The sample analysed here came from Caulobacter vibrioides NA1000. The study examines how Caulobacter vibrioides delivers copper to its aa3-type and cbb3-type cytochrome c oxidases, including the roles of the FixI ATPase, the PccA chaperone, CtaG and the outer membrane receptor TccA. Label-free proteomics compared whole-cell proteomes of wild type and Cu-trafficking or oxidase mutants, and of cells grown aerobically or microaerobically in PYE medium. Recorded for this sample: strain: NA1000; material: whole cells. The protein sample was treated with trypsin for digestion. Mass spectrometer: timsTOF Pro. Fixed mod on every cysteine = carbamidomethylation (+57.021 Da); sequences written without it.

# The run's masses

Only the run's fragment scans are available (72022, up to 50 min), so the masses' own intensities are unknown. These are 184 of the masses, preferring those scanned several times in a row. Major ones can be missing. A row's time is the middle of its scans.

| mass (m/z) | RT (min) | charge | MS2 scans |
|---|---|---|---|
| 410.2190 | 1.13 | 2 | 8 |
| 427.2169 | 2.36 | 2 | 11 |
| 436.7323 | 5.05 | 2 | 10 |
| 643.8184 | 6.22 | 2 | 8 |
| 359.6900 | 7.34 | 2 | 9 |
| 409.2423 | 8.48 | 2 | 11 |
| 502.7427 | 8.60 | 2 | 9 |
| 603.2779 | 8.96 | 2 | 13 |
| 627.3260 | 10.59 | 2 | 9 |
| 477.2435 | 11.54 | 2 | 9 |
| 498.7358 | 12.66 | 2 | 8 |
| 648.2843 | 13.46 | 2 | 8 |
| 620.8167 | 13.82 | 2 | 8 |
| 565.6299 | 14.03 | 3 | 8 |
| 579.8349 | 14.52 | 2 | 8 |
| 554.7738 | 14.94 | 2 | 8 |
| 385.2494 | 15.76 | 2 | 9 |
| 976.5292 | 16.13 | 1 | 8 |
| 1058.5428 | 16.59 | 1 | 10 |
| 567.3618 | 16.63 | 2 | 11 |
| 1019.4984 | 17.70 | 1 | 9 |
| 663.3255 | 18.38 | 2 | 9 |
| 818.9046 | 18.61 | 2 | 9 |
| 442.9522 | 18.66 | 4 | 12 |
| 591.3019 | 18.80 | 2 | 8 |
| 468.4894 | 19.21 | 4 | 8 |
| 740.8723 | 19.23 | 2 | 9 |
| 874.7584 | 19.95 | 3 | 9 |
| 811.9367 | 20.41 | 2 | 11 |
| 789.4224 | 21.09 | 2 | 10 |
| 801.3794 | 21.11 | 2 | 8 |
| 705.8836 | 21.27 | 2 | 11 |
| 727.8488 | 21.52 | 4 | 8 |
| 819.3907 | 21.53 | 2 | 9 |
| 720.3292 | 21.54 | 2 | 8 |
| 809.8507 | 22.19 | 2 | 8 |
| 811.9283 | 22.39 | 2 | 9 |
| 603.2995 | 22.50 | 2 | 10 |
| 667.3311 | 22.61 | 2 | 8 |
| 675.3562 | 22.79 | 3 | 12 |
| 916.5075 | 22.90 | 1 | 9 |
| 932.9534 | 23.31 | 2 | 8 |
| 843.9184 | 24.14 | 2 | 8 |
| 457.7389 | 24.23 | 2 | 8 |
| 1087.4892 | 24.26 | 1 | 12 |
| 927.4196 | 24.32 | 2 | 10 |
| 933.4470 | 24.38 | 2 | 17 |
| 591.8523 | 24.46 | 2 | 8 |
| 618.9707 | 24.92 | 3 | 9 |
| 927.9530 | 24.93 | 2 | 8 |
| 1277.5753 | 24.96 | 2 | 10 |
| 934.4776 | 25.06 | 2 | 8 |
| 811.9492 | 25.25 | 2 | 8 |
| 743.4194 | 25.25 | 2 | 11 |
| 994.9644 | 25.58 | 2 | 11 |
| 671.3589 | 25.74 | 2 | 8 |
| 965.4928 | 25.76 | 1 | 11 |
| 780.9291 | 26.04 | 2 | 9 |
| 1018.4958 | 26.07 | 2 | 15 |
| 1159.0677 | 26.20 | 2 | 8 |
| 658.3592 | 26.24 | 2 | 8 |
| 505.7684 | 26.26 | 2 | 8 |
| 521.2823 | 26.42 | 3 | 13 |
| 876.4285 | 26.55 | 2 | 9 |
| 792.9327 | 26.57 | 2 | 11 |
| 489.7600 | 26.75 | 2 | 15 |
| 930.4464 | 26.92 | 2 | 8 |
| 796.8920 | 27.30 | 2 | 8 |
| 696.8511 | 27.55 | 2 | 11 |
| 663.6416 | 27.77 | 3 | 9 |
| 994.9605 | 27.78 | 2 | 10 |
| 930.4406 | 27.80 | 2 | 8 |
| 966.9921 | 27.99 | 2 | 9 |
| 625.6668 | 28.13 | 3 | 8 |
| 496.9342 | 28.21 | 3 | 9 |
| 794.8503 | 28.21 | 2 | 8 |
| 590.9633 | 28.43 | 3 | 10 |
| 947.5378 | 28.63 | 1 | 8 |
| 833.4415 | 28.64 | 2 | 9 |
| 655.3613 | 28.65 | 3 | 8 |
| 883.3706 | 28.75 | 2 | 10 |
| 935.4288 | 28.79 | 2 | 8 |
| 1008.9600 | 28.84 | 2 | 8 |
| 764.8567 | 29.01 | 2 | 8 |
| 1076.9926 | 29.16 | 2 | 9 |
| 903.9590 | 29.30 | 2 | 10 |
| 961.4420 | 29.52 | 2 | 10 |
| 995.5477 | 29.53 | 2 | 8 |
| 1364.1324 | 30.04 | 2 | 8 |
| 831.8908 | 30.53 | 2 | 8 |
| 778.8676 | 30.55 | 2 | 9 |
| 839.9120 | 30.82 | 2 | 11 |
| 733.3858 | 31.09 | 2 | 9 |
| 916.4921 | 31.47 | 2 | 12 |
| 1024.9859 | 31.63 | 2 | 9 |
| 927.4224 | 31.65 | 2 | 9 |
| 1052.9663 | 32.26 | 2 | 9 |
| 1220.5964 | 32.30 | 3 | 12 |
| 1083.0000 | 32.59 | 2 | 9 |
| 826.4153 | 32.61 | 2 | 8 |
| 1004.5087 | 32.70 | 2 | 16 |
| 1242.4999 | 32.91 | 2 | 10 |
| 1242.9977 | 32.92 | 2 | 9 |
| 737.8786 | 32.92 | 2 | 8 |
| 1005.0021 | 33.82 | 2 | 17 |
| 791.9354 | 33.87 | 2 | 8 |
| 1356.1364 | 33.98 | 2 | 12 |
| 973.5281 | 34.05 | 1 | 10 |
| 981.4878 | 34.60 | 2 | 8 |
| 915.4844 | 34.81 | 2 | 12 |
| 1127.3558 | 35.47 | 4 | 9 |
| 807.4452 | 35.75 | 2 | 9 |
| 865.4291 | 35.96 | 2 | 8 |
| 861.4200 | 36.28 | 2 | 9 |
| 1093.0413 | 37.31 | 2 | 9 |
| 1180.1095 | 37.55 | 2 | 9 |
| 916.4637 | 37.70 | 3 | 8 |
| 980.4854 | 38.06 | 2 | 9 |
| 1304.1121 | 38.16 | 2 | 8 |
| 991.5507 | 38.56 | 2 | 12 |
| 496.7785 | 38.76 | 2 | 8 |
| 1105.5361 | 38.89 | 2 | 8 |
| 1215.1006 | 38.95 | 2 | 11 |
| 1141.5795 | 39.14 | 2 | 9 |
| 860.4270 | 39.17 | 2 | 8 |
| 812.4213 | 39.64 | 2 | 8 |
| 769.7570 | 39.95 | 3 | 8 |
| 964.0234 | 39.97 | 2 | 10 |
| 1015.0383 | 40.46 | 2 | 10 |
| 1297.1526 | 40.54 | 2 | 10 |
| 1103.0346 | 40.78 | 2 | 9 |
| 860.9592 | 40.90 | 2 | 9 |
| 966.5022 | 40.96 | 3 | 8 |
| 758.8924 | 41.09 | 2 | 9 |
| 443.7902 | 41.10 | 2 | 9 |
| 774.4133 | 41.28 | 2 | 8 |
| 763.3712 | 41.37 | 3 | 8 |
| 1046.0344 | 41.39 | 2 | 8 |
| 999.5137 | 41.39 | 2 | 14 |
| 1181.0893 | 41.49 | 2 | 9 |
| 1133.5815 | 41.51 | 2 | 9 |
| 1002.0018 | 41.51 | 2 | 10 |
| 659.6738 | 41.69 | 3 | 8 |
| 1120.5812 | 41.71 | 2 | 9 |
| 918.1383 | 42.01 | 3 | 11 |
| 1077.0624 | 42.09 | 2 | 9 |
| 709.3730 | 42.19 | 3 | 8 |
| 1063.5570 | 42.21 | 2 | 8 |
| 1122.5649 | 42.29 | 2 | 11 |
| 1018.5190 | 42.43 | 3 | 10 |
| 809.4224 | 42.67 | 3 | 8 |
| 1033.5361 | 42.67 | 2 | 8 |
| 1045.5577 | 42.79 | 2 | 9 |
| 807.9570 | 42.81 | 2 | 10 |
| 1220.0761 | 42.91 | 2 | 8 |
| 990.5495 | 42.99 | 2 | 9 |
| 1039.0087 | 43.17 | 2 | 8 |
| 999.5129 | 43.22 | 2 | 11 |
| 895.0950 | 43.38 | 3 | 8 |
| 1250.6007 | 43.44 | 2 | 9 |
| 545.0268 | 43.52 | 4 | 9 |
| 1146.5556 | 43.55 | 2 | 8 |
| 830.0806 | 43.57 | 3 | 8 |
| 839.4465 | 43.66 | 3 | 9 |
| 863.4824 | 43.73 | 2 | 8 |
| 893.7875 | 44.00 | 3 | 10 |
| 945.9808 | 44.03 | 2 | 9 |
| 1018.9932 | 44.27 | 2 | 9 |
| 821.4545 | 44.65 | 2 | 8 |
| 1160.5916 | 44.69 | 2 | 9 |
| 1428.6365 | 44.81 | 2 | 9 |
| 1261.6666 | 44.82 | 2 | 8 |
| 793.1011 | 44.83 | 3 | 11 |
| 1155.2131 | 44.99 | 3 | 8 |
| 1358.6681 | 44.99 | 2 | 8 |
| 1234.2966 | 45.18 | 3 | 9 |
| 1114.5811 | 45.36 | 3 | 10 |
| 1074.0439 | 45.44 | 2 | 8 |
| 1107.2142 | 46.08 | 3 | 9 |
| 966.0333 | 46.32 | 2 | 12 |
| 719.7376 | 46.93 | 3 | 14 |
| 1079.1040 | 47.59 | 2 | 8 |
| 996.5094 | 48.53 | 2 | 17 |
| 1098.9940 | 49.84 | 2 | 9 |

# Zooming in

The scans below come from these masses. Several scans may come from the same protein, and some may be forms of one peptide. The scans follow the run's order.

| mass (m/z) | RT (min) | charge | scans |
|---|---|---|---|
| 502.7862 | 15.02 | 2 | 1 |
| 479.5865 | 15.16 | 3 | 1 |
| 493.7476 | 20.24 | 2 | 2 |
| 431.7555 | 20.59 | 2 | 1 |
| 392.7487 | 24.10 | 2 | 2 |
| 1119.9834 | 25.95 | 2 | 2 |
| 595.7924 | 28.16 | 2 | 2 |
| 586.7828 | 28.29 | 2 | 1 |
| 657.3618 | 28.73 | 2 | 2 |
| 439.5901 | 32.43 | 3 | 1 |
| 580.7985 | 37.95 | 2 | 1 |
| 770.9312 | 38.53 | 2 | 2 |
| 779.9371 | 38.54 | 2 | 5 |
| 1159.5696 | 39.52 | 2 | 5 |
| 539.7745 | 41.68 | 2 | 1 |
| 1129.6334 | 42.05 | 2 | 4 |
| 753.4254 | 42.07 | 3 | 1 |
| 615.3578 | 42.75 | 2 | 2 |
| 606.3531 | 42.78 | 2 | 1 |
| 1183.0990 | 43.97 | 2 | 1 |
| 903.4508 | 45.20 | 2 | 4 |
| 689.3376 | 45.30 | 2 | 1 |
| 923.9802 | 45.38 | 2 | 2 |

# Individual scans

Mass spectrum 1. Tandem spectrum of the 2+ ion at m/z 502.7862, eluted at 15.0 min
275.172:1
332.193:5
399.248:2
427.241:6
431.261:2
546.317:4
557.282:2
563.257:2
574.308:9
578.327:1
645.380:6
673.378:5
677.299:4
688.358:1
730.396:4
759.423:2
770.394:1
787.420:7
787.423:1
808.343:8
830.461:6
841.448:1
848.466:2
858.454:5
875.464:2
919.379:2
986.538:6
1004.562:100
Best match: RAAQFVGGAK
Assignment confidence: very strong
Runners-up: none in contention
From: Large ribosomal subunit protein uL4 (rplD, B8H4D5)
Fragment assignments: 1004.562: p, 574.308: b(5), 787.420: b(8), 645.380: a(6), 830.461: a(9), 427.241: b(4), 858.454: b(9), 673.378: b(6), 332.193: y(4), 546.317: a(5), 730.396: b(7), 431.261: y(5), 759.423: a(8), 399.248: a(4), 557.282: b(5)-NH3, 848.466: y(9), 770.394: b(8)-NH3, 275.172: y(3), 578.327: y(6)

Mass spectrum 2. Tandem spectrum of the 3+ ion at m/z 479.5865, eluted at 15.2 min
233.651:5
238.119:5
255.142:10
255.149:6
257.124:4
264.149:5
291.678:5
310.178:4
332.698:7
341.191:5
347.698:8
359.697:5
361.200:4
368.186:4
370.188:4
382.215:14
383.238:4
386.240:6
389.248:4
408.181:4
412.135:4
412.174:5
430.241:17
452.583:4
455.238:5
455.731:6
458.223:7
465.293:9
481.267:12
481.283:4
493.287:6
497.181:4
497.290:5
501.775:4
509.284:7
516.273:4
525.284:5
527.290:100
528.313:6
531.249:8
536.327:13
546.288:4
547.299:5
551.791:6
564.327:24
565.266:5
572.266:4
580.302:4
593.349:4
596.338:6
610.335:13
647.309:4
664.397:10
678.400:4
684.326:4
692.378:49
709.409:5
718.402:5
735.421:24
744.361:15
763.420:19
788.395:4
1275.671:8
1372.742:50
Best match: PARPAAQAM[Oxidation]PSAPR
Assignment confidence: strong
Runners-up: none in contention
From: Cell cycle regulatory protein GcrA (gcrA, A0A0H3C9J4)
Fragment assignments: 527.290: y(5), 692.378: b(7), 564.327: b(6), 735.421: a(8), 763.420: b(8), 430.241: y(4), 382.215: b(8)++, 536.327: a(6), 255.142: y(2)-NH3, 465.293: a(5), 509.284: y(5)-H2O, 455.731: b(9)++, 493.287: b(5), 547.299: b(6)-NH3, 264.149: y(5)++

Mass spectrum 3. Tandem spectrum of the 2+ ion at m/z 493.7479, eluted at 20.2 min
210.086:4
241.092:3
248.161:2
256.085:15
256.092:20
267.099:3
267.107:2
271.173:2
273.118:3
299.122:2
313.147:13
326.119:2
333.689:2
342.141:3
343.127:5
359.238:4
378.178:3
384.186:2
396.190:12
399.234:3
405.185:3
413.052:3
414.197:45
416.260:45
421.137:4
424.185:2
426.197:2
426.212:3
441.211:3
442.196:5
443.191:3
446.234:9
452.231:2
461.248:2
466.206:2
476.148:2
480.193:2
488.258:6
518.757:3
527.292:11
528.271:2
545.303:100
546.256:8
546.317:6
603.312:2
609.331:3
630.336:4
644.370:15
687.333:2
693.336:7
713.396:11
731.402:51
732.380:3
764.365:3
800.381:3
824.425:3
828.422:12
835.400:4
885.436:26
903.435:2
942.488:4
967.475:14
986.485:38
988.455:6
Best match: TGD[Dehydrated]SVEGAIR
Assignment confidence: moderate
Runners-up: T[Dehydrated]GDSVEGAIR - very weak
From: Transcription termination factor Rho (rho, A0A0H3CG88)
Fragment assignments for the first candidate: 545.303: y(5), 731.402: y(7), 416.260: y(4), 414.197: a(5), 986.485: p, 885.436: y(9), 256.092: b(3), 644.370: y(6), 828.422: y(8), 527.292: y(5)-H2O, 713.396: y(7)-H2O, 343.127: b(4), 442.196: b(5), 359.238: y(3), 399.234: y(4)-NH3, 271.173: y(2)-NH3, 424.185: b(5)-H2O, 528.271: y(5)-NH3

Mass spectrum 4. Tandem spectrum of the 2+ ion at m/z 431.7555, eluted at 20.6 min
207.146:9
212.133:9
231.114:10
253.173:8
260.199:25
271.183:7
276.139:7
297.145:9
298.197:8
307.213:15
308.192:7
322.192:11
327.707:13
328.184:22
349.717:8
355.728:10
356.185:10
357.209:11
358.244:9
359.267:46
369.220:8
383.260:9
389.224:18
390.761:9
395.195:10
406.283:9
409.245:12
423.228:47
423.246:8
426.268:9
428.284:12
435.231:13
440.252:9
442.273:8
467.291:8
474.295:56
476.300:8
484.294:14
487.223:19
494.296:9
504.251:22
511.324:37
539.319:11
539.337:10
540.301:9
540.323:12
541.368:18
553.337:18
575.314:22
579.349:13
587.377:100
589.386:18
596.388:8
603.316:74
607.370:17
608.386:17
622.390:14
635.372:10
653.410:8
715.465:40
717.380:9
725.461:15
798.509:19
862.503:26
Best match: M[Oxidation]KLDVIK
Assignment confidence: very strong
Runners-up: none in contention
From: Large ribosomal subunit protein uL4 (rplD, B8H4D5)
Fragment assignments: 587.377: y(5), 603.316: b(5), 474.295: y(4), 359.267: y(3), 260.199: y(2), 504.251: b(4), 487.223: b(4)-NH3, 389.224: b(3), 539.319: b(5)-CH4SO, 440.252: b(4)-CH4SO, 358.244: y(6)++, 423.246: p-NH3++, 276.139: b(2)

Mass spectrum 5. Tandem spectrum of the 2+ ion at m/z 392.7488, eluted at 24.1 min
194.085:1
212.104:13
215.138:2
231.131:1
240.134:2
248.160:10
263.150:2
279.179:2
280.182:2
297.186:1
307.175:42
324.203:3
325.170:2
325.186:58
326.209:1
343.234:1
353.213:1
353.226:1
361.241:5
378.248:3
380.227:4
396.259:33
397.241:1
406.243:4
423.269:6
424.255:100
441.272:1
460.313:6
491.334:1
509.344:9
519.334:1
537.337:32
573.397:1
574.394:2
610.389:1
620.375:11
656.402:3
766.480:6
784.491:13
Best match: QT[Dehydrated]LVLTK
Assignment confidence: strong
Runners-up: none in contention
From: Large ribosomal subunit protein uL4 (rplD, B8H4D5)
Fragment assignments: 424.255: b(4), 325.186: b(3), 307.175: b(3)-H2O, 396.259: a(4), 537.337: b(5), 784.491: p, 212.104: b(2), 620.375: b(6)-H2O, 248.160: y(2), 509.344: a(5), 460.313: y(4), 361.241: y(3), 406.243: b(4)-H2O, 215.138: int. LT, 573.397: y(5), 519.334: b(5)-H2O, 231.131: y(2)-NH3, 343.234: y(3)-H2O

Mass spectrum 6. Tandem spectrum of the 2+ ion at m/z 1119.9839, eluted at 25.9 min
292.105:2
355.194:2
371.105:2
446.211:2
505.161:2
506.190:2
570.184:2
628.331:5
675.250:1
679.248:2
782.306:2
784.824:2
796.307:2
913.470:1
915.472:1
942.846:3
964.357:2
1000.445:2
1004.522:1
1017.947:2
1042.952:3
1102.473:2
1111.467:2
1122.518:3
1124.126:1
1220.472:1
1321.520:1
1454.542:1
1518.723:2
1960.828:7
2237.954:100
Best match: no peptide assigned

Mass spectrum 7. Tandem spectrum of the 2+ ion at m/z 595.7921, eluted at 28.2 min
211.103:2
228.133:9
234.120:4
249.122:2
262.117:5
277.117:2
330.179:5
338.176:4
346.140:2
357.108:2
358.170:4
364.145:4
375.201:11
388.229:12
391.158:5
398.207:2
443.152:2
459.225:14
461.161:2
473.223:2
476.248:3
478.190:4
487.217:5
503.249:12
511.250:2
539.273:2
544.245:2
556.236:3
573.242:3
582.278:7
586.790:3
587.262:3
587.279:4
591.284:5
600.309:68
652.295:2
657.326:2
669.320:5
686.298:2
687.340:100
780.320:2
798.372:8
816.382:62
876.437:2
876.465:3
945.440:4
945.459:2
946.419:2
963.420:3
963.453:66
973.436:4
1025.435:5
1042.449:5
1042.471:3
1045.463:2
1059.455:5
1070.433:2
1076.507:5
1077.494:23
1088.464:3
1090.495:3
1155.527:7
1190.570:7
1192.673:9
Best match: INFESPDNVR
Assignment confidence: very strong
Runners-up: none in contention
From: Transcription termination factor Rho (rho, A0A0H3CG88)
Fragment assignments: 687.340: y(6), 600.309: y(5), 963.453: y(8), 816.382: y(7), 1077.494: y(9), 388.229: y(3), 375.201: b(3), 228.133: b(2), 798.372: y(7)-H2O, 1190.570: p, 487.217: b(4)-NH3, 262.117: int. NF, 391.158: int. NFE, 945.440: y(8)-H2O, 478.190: int. NFES, 587.279: p-NH3++, 586.790: p-H2O++, 473.223: y(8)-H2O++, 946.419: y(8)-NH3, 249.122: int. FE-CO, 277.117: int. FE

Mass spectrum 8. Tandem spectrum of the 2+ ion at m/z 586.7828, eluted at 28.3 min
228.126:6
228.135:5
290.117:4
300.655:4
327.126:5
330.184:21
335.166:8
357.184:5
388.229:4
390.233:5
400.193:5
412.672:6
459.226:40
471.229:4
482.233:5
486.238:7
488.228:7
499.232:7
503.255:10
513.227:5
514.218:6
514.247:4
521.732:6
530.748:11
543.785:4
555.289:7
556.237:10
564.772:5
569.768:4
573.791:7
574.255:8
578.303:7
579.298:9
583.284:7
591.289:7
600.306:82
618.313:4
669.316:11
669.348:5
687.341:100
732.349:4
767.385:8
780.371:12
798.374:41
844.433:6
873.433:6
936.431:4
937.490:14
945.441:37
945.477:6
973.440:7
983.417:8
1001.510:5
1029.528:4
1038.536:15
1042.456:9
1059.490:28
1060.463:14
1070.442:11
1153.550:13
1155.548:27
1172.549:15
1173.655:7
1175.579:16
Compared with scan 7, the neutral mass is about 18.02 Da lighter. Shared peaks include scan 7's b(2), y(3), y(5) and y(6). Moved by the same mass: that scan's y(7) to 798.374, y(8) to 945.441, y(9) to 1059.490.
Best match: INFE[Dehydrated]SPDNVR
Assignment confidence: strong
Runners-up: none in contention
From: Transcription termination factor Rho (rho, A0A0H3CG88)
Fragment assignments: 687.341: y(6), 600.306: y(5), 798.374: y(7), 945.441: y(8), 1059.490: y(9), 780.371: y(7)-H2O, 503.255: y(4), 556.237: b(5)-NH3, 1042.456: y(9)-NH3, 335.166: y(6)-H2O++, 583.284: y(5)-NH3, 486.238: b(4), 521.732: y(9)-NH3++, 228.135: b(2), 300.655: y(5)++, 388.229: y(3)

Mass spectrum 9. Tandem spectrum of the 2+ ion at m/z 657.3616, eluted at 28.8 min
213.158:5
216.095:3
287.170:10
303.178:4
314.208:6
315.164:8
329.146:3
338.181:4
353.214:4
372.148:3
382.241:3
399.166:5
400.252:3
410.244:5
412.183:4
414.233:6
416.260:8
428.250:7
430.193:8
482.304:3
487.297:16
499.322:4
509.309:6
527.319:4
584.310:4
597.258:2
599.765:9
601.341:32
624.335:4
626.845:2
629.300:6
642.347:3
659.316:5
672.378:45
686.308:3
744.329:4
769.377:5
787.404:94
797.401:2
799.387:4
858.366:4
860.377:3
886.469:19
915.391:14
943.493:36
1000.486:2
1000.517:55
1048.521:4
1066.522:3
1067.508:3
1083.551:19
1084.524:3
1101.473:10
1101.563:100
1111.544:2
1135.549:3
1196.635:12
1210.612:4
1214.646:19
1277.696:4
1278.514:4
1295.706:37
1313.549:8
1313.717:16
Best match: VLTGGVDANALQR
Assignment confidence: very strong
Runners-up: none in contention
From: Transcription termination factor Rho (rho, A0A0H3CG88)
Fragment assignments: 1101.563: y(11), 787.404: y(7), 1000.517: y(10), 672.378: y(6), 943.493: y(9), 601.341: y(5), 1214.646: y(12), 1083.551: y(11)-H2O, 886.469: y(8), 1313.717: p, 487.297: y(4), 1196.635: y(12)-H2O, 416.260: y(3), 315.164: int. TGGV, 428.250: b(5), 509.309: b(6)-H2O, 314.208: b(3), 213.158: b(2), 410.244: b(5)-H2O, 353.214: b(4)-H2O, 303.178: y(2), 527.319: b(6), 499.322: a(6), 584.310: y(5)-NH3, 624.335: b(7)-H2O, 400.252: a(5), 329.146: int. GGVD, 372.148: int. DANA, 642.347: b(7)

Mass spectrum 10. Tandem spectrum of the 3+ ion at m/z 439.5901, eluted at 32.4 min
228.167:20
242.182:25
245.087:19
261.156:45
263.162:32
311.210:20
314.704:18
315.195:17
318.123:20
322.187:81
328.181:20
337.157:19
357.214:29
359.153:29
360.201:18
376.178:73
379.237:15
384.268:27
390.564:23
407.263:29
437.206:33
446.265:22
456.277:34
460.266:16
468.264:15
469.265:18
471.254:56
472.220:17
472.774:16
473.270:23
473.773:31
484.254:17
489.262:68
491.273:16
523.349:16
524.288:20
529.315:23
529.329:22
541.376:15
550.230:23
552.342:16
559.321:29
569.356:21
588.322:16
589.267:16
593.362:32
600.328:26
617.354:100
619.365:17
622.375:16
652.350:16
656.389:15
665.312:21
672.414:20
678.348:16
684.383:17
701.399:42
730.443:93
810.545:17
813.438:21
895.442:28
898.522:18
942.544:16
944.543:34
Best match: MKLDVIKLDGGK
Assignment confidence: very strong
Runners-up: none in contention
From: Large ribosomal subunit protein uL4 (rplD, B8H4D5)
Fragment assignments: 617.354: y(6), 730.443: y(7), 376.178: y(4), 489.262: y(5), 471.254: y(5)-H2O, 261.156: y(3), 944.543: y(9), 456.277: int. KLDV, 593.362: y(11)++, 357.214: y(7)-NH3++, 359.153: y(4)-NH3, 600.328: y(6)-NH3, 529.315: y(10)++, 472.774: y(9)++

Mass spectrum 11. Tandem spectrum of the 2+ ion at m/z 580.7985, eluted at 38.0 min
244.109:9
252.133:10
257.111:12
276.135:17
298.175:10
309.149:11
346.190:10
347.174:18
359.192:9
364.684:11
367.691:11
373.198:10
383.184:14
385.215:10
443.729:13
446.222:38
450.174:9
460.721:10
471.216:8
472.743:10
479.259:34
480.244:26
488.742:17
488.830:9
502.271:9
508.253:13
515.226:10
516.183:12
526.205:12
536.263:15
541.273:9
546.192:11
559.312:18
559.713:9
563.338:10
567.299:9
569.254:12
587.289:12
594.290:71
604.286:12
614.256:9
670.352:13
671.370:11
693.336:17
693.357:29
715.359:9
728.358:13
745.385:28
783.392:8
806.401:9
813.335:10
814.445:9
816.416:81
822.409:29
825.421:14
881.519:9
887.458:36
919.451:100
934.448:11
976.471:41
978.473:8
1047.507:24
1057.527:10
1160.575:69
Best match: IAGPEVDANFK
Assignment confidence: very strong
Runners-up: none in contention
From: Large ribosomal subunit protein uL4 (rplD, B8H4D5)
Fragment assignments: 919.451: y(8), 594.290: y(5), 976.471: y(9), 479.259: y(4), 822.409: y(7), 693.357: y(6), 1047.507: y(10), 488.742: y(9)++

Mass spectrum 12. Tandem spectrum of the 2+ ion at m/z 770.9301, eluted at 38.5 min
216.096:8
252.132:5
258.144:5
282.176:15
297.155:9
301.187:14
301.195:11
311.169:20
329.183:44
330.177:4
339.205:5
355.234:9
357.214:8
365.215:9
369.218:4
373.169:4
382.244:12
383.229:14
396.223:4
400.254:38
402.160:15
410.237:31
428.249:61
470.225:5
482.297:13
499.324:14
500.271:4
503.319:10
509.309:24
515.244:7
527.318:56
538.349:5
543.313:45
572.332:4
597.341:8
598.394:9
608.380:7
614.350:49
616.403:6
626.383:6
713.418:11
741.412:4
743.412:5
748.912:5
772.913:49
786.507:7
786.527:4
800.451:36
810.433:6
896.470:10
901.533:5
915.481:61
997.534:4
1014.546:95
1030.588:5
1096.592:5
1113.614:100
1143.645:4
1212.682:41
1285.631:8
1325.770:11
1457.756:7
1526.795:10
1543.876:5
Best match: AGSLVVVDSVALT[Dehydrated]EAK
Assignment confidence: strong
Runners-up: none in contention
From: Large ribosomal subunit protein uL4 (rplD, B8H4D5)
Fragment assignments: 1113.614: y(11), 1014.546: y(10), 428.249: b(5), 915.481: y(9), 527.318: b(6), 614.350: y(6), 543.313: y(5), 329.183: b(4), 1212.682: y(12), 400.254: a(5), 800.451: y(8), 410.237: b(5)-H2O, 509.309: b(6)-H2O, 311.169: b(4)-H2O, 301.187: a(4), 499.324: a(6), 1325.770: y(13), 713.418: y(7), 598.394: a(7), 216.096: b(3), 357.214: int. GSLV, 608.380: b(7)-H2O, 626.383: b(7), 810.433: b(9)-H2O, 258.144: int. GSL, 1096.592: y(11)-NH3, 741.412: b(8), 373.169: int. DSVA

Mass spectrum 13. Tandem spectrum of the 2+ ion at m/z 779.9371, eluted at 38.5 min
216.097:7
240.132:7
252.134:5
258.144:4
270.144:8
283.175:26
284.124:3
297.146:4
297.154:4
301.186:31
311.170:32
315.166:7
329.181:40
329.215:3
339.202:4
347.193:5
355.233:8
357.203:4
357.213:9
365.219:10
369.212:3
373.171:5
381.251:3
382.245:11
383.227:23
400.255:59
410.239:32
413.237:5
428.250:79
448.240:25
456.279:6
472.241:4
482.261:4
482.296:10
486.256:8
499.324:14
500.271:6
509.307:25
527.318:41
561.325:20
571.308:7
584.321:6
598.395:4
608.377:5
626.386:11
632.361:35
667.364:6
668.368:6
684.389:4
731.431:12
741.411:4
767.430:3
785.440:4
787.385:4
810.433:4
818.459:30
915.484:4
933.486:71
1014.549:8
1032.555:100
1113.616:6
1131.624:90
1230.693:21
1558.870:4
Against scan 12, this peptide measures about 18.01 Da heavier. Recurring here: scan 12's b(3), b(4), b(5), b(6), b(7) and b(8). Shifted by that mass: that scan's y(5) to 561.325, y(6) to 632.361, y(7) to 731.431, y(8) to 818.459, y(9) to 933.486.
Best match: AGSLVVVDSVALTEAK
Assignment confidence: very strong
Runners-up: none in contention
From: Large ribosomal subunit protein uL4 (rplD, B8H4D5)
Fragment assignments: 1032.555: y(10), 1131.624: y(11), 428.250: b(5), 933.486: y(9), 400.255: a(5), 527.318: b(6), 329.181: b(4), 632.361: y(6), 311.170: b(4)-H2O, 410.239: b(5)-H2O, 301.186: a(4), 818.459: y(8), 448.240: y(4), 509.307: b(6)-H2O, 1230.693: y(12), 561.325: y(5), 499.324: a(6), 731.431: y(7), 626.386: b(7), 357.213: int. GSLV, 1014.549: y(10)-H2O, 216.097: b(3), 240.132: int. GSL-H2O, 1113.616: y(11)-H2O, 347.193: y(3), 608.377: b(7)-H2O, 413.237: int. VVVD, 373.171: int. DSVA, 915.484: y(9)-H2O, 741.411: b(8), 598.395: a(7), 258.144: int. GSL, 1558.870: p, 810.433: b(9)-H2O

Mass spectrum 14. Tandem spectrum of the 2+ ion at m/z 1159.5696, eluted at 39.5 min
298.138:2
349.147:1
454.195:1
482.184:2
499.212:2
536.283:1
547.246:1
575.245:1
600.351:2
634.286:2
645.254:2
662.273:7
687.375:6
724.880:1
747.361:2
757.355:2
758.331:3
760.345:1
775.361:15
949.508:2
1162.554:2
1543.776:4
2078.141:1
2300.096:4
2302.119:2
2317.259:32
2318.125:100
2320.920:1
Best match: SPEANYLPGPDDIYVSPSQIR
Assignment confidence: strong
Runners-up: none in contention
From: Transcription termination factor Rho (rho, A0A0H3CG88)
Fragment assignments: 2318.125: p, 775.361: b(7), 662.273: b(6), 687.375: y(6), 1543.776: y(14), 758.331: b(7)-NH3, 747.361: a(7), 757.355: b(7)-H2O, 298.138: int. PEA, 645.254: b(6)-NH3, 949.508: y(8), 600.351: y(5), 482.184: b(5)-NH3, 499.212: b(5), 634.286: a(6), 349.147: int. ANY, 575.245: int. PEANY

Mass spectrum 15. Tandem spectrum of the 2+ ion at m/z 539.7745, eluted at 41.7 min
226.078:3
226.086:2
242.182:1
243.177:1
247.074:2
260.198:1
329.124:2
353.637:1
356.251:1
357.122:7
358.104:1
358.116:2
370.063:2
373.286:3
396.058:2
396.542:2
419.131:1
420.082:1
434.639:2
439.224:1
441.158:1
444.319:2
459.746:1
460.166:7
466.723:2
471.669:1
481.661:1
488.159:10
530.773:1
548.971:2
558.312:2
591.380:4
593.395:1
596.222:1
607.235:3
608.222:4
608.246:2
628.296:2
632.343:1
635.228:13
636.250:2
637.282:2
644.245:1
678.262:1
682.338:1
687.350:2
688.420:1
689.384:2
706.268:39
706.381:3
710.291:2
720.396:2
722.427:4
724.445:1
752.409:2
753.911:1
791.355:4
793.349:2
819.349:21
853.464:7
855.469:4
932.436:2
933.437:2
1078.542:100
Best match: QD[Dehydrated]MMFAILK
Assignment confidence: strong
Runners-up: none in contention
From: Transcription termination factor Rho (rho, A0A0H3CG88)
Fragment assignments: 1078.542: p, 706.268: b(6), 819.349: b(7), 635.228: b(5), 488.159: b(4), 853.464: y(7), 460.166: a(4), 357.122: b(3), 591.380: y(5), 791.355: a(7), 722.427: y(6), 607.235: a(5), 373.286: y(3), 329.124: a(3), 933.437: b(8) 13C, 932.436: b(8), 226.086: b(2), 444.319: y(4), 260.198: y(2), 356.251: y(3)-NH3, 530.773: p-H2O++

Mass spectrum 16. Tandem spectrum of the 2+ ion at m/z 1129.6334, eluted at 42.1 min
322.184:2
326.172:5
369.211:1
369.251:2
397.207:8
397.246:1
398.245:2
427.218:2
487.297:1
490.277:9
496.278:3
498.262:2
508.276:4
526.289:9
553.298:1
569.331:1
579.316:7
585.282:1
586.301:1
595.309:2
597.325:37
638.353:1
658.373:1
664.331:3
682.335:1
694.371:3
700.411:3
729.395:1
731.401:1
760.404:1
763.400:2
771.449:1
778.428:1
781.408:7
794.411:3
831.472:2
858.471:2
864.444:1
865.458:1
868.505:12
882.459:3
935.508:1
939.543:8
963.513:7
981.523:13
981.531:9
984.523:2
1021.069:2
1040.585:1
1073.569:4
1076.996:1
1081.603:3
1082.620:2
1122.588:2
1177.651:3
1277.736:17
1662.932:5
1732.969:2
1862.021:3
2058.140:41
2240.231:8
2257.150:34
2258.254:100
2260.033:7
Best match: VTPVEAPTSVPVAAAPAPLPAFR
Assignment confidence: very strong
Runners-up: none in contention
From: Cell cycle regulatory protein GcrA (gcrA, A0A0H3C9J4)
Fragment assignments: 2258.254: p, 2058.140: y(21), 597.325: b(6), 1277.736: y(13), 981.523: b(10), 868.505: y(8), 490.277: y(4), 526.289: b(5), 397.207: int. PVEA, 939.543: y(9), 963.513: b(10)-H2O, 579.316: b(6)-H2O, 326.172: int. PVE, 508.276: b(5)-H2O, 882.459: b(9), 1862.021: y(19), 700.411: y(6), 1081.603: y(11), 1177.651: b(12), 694.371: b(7), 858.471: y(18)-NH3++, 1732.969: y(18), 831.472: y(17)++, 1021.069: y(21)-NH3++, 322.184: y(2), 595.309: int. PVEAPT, 427.218: int. TPVE, 369.251: a(4), 569.331: a(6), 864.444: b(9)-H2O, 771.449: y(7), 397.246: b(4)

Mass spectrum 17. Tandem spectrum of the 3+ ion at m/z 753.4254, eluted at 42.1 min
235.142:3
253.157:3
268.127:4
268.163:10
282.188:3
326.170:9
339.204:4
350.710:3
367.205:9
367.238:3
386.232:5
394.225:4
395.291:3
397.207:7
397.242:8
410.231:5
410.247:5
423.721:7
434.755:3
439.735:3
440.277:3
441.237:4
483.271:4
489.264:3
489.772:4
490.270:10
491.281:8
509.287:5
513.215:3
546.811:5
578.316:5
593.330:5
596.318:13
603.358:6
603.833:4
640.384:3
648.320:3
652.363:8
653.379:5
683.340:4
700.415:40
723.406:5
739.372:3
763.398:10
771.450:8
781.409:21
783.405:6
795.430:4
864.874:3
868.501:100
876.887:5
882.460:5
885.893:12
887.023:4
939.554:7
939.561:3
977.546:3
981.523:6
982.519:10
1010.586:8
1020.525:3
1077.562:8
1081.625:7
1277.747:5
The same neutral mass as scan 16, in a different charge state and at about the same time. The peaks in common include that scan's b(10), y(4), y(6), y(7), y(8), y(9), y(11) and y(13).
Best match: VTPVEAPTSVPVAAAPAPLPAFR
Assignment confidence: very strong
Runners-up: none in contention
From: Cell cycle regulatory protein GcrA (gcrA, A0A0H3C9J4)
Fragment assignments: 868.501: y(8), 700.415: y(6), 268.163: int. PVA, 490.270: y(4), 326.170: int. PVE, 771.450: y(7), 1010.586: y(10), 397.242: b(4), 397.207: int. PVEA, 939.554: y(9), 1081.625: y(11), 981.523: b(10), 603.358: y(5), 723.406: y(15)-H2O++, 882.460: b(9), 386.232: y(7)++, 1277.747: y(13), 795.430: b(8), 339.204: int. PVAA, 434.755: y(8)++, 350.710: y(6)++

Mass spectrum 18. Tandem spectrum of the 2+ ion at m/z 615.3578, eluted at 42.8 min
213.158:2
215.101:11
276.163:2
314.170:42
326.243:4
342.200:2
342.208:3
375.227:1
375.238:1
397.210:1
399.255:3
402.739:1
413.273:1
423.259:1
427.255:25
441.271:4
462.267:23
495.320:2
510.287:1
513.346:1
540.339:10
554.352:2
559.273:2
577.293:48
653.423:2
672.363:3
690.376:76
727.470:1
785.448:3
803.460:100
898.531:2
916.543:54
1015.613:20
Best match: DVVILLDSVTR
Assignment confidence: very strong
Runners-up: none in contention
From: Transcription termination factor Rho (rho, A0A0H3CG88)
Fragment assignments: 803.460: y(7), 690.376: y(6), 916.543: y(8), 577.293: y(5), 314.170: b(3), 427.255: b(4), 462.267: y(4), 1015.613: y(9), 215.101: b(2), 540.339: b(5), 326.243: int. VIL, 672.363: y(6)-H2O, 785.448: y(7)-H2O, 898.531: y(8)-H2O, 342.200: int. LLD, 213.158: int. VI, 653.423: b(6), 276.163: y(2), 375.238: y(3)

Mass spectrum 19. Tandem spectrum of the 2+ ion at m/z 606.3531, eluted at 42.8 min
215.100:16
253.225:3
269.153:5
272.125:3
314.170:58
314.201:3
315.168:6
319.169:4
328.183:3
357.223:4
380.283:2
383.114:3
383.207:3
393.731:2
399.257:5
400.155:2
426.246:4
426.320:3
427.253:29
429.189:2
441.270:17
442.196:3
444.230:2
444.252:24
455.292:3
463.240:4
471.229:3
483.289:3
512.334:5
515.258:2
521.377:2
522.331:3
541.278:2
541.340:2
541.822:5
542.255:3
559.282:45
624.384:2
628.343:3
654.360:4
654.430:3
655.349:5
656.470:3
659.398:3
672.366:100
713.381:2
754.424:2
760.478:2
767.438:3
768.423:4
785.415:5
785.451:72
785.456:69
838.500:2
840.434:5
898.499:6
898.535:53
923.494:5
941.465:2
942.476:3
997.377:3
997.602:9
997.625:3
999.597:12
Compared with scan 18, the neutral mass is about 18.01 Da lighter. The peaks in common include that scan's b(2), b(3) and b(4). Moved by the same mass: scan 18's y(3) to 357.223, y(4) to 444.252, y(5) to 559.282, y(6) to 672.366, y(7) to 785.451.
Best match: DVVILLDSVT[Dehydrated]R
Assignment confidence: moderate
Runners-up: DVVILLDS[Dehydrated]VTR - very weak
From: Transcription termination factor Rho (rho, A0A0H3CG88)
Fragment assignments for the first candidate: 672.366: y(6), 785.451: y(7), 314.170: b(3), 898.535: y(8), 559.282: y(5), 427.253: b(4), 444.252: y(4), 215.100: b(2), 997.602: y(9), 399.257: a(4), 768.423: y(7)-NH3, 357.223: y(3), 654.360: y(6)-H2O, 426.246: y(4)-H2O, 767.438: y(7)-H2O, 542.255: y(5)-NH3, 522.331: b(5)-H2O, 541.278: y(5)-H2O

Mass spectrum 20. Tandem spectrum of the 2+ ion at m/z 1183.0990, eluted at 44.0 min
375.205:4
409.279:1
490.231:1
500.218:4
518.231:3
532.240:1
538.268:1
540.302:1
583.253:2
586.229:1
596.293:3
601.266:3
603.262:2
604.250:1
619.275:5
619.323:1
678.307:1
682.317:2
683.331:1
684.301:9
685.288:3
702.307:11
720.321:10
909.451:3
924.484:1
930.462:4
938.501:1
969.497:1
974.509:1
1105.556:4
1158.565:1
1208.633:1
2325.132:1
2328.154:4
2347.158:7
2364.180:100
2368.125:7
Best match: unassigned
A peptide near this m/z would explain some peaks: EGMTVTTPILDTPVQVSGYMPK (2+), giving 375.205: y(3), 518.231: b(5), 538.268: y(4), 619.275: b(6), 720.321: b(7), 909.451: y(8), 930.462: b(9), 1158.565: b(11)

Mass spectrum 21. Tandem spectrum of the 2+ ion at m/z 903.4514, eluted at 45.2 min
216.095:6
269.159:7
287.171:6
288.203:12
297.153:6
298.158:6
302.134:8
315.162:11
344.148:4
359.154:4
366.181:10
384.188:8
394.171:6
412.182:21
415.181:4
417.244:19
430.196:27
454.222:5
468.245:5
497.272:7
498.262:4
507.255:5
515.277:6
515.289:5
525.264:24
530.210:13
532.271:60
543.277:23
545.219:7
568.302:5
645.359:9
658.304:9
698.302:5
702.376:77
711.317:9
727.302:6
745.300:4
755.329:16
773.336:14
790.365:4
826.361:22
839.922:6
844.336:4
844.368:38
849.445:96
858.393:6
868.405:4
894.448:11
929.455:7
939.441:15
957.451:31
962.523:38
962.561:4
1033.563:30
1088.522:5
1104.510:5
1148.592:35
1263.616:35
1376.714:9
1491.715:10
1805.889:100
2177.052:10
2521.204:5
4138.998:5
Best match: AGSVDLDDAIFGIDEIR
Assignment confidence: very strong
Runners-up: none in contention
From: Large ribosomal subunit protein uL4 (rplD, B8H4D5)
Fragment assignments: 1805.889: p, 849.445: y(7), 702.376: y(6), 532.271: y(4), 962.523: y(8), 844.368: b(9), 1148.592: y(10), 1263.616: y(11), 957.451: b(10), 1033.563: y(9), 430.196: b(5), 525.264: b(6)-H2O, 543.277: b(6), 826.361: b(9)-H2O, 412.182: b(5)-H2O, 417.244: y(3), 755.329: b(8)-H2O, 939.441: b(10)-H2O, 773.336: b(8), 288.203: y(2), 894.448: p-H2O++, 315.162: b(4), 1491.715: y(13), 1376.714: y(12), 645.359: y(5), 658.304: b(7), 302.134: int. SVD, 929.455: a(10), 216.095: b(3), 287.171: a(4), 297.153: b(4)-H2O, 1104.510: b(11), 415.181: int. LDDA, 359.154: int. GSVD

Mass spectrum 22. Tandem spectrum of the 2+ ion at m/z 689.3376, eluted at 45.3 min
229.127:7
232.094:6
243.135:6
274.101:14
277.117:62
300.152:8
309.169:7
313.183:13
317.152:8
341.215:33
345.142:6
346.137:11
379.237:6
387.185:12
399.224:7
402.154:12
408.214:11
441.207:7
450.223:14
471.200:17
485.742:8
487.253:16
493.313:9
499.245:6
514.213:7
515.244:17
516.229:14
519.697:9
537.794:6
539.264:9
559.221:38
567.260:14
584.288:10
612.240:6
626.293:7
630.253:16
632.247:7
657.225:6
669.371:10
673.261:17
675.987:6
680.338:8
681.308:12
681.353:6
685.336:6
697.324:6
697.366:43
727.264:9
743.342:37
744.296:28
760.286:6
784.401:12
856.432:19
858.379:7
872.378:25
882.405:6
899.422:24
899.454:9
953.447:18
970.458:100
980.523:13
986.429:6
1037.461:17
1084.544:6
Best match: ILNPMGASDAIEF
Assignment confidence: moderate
Runners-up: none in contention
From: Transcription termination factor Rho (rho, A0A0H3CG88), if the peptide is right
Fragment assignments: 970.458: b(10), 277.117: y(2)-H2O, 697.366: b(7), 341.215: b(3), 899.422: b(9), 953.447: b(10)-NH3, 1037.461: y(10), 274.101: int. ASD, 387.185: int. SDAI, 681.308: y(6), 784.401: b(8), 408.214: y(3), 669.371: a(7), 680.338: p-H2O++, 300.152: int. DAI, 882.405: b(9)-NH3

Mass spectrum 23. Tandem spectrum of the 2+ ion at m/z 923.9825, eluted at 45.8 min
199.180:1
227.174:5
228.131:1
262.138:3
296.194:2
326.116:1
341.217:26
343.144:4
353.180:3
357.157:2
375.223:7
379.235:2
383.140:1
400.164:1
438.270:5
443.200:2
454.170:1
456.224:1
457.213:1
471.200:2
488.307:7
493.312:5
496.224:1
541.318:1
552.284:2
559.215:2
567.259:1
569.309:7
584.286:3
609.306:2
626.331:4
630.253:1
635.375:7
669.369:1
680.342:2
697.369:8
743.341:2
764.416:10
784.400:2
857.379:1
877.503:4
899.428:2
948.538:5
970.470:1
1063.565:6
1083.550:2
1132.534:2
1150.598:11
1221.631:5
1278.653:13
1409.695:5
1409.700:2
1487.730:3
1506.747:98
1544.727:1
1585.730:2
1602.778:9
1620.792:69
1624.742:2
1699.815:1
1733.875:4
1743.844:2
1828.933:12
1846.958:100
Best match: ILNPMGASDAIEFLLDK
Assignment confidence: very strong
Runners-up: none in contention
From: Transcription termination factor Rho (rho, A0A0H3CG88)
Fragment assignments: 1846.958: p, 1506.747: y(14), 1620.792: y(15), 341.217: b(3), 1278.653: y(12), 1150.598: y(10), 764.416: y(6), 1602.778: y(15)-H2O, 697.369: b(7), 635.375: y(5), 488.307: y(4), 569.309: b(5), 375.223: y(3), 1063.565: y(9), 227.174: b(2), 948.538: y(8), 438.270: b(4), 1221.631: y(11), 343.144: int. NPM, 1733.875: y(16), 626.331: b(6), 877.503: y(7), 262.138: y(2), 552.284: b(5)-NH3, 680.342: b(7)-NH3, 1083.550: b(11), 784.400: b(8), 559.215: int. PMGASD, 899.428: b(9), 1409.700: y(13), 357.157: int. PMGA, 609.306: b(6)-NH3, 970.470: b(10), 400.164: int. NPMG, 541.318: a(5), 199.180: a(2), 456.224: int. LNPM, 669.369: a(7)

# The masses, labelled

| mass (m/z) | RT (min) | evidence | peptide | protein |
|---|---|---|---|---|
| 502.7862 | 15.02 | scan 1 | RAAQFVGGAK | rplD |
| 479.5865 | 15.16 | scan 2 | PARPAAQAM[Oxidation]PSAPR | gcrA |
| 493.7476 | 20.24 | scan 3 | TGD[Dehydrated]SVEGAIR (site uncertain) | rho |
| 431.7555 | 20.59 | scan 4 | M[Oxidation]KLDVIK | rplD |
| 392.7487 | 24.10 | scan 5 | QT[Dehydrated]LVLTK | rplD |
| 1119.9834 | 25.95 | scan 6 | unassigned | - |
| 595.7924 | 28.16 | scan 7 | INFESPDNVR | rho |
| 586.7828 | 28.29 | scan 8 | INFE[Dehydrated]SPDNVR | rho |
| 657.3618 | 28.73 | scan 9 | VLTGGVDANALQR | rho |
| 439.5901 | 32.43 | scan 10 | MKLDVIKLDGGK | rplD |
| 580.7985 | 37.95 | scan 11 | IAGPEVDANFK | rplD |
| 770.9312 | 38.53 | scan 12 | AGSLVVVDSVALT[Dehydrated]EAK | rplD |
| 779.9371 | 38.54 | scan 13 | AGSLVVVDSVALTEAK | rplD |
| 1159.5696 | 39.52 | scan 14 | SPEANYLPGPDDIYVSPSQIR | rho |
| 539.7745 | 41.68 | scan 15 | QD[Dehydrated]MMFAILK | rho |
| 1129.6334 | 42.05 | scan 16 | VTPVEAPTSVPVAAAPAPLPAFR | gcrA |
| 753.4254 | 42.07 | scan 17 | VTPVEAPTSVPVAAAPAPLPAFR | gcrA |
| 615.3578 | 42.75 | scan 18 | DVVILLDSVTR | rho |
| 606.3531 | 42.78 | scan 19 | DVVILLDSVT[Dehydrated]R (site uncertain) | rho |
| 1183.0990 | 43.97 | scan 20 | unassigned | - |
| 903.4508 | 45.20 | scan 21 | AGSVDLDDAIFGIDEIR | rplD |
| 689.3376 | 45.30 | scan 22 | ILNPMGASDAIEF (uncertain) | rho, if the peptide is right |
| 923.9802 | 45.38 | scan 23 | ILNPMGASDAIEFLLDK | rho |

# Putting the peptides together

- Scans 1, 4, 5, 10, 11, 12, 13 and 21: 7 peptides of Large ribosomal subunit protein uL4 (rplD, B8H4D5). These scans cover residues 1-29, 79-88, 120-135, 154-164 and 190-196 of its 212 residues.
- Scans 2, 16 and 17: 2 peptides of Cell cycle regulatory protein GcrA (gcrA, A0A0H3C9J4). These scans cover residues 64-77 and 79-101 of its 173 residues.
- Scans 3, 7, 8, 9, 14, 15, 18, 19 and 23: 7 peptides of Transcription termination factor Rho (rho, A0A0H3CG88). These scans cover residues 91-99, 126-146, 152-161, 178-187, 318-328, 343-355 and 445-461 of its 477 residues. Scan 22 may belong here too.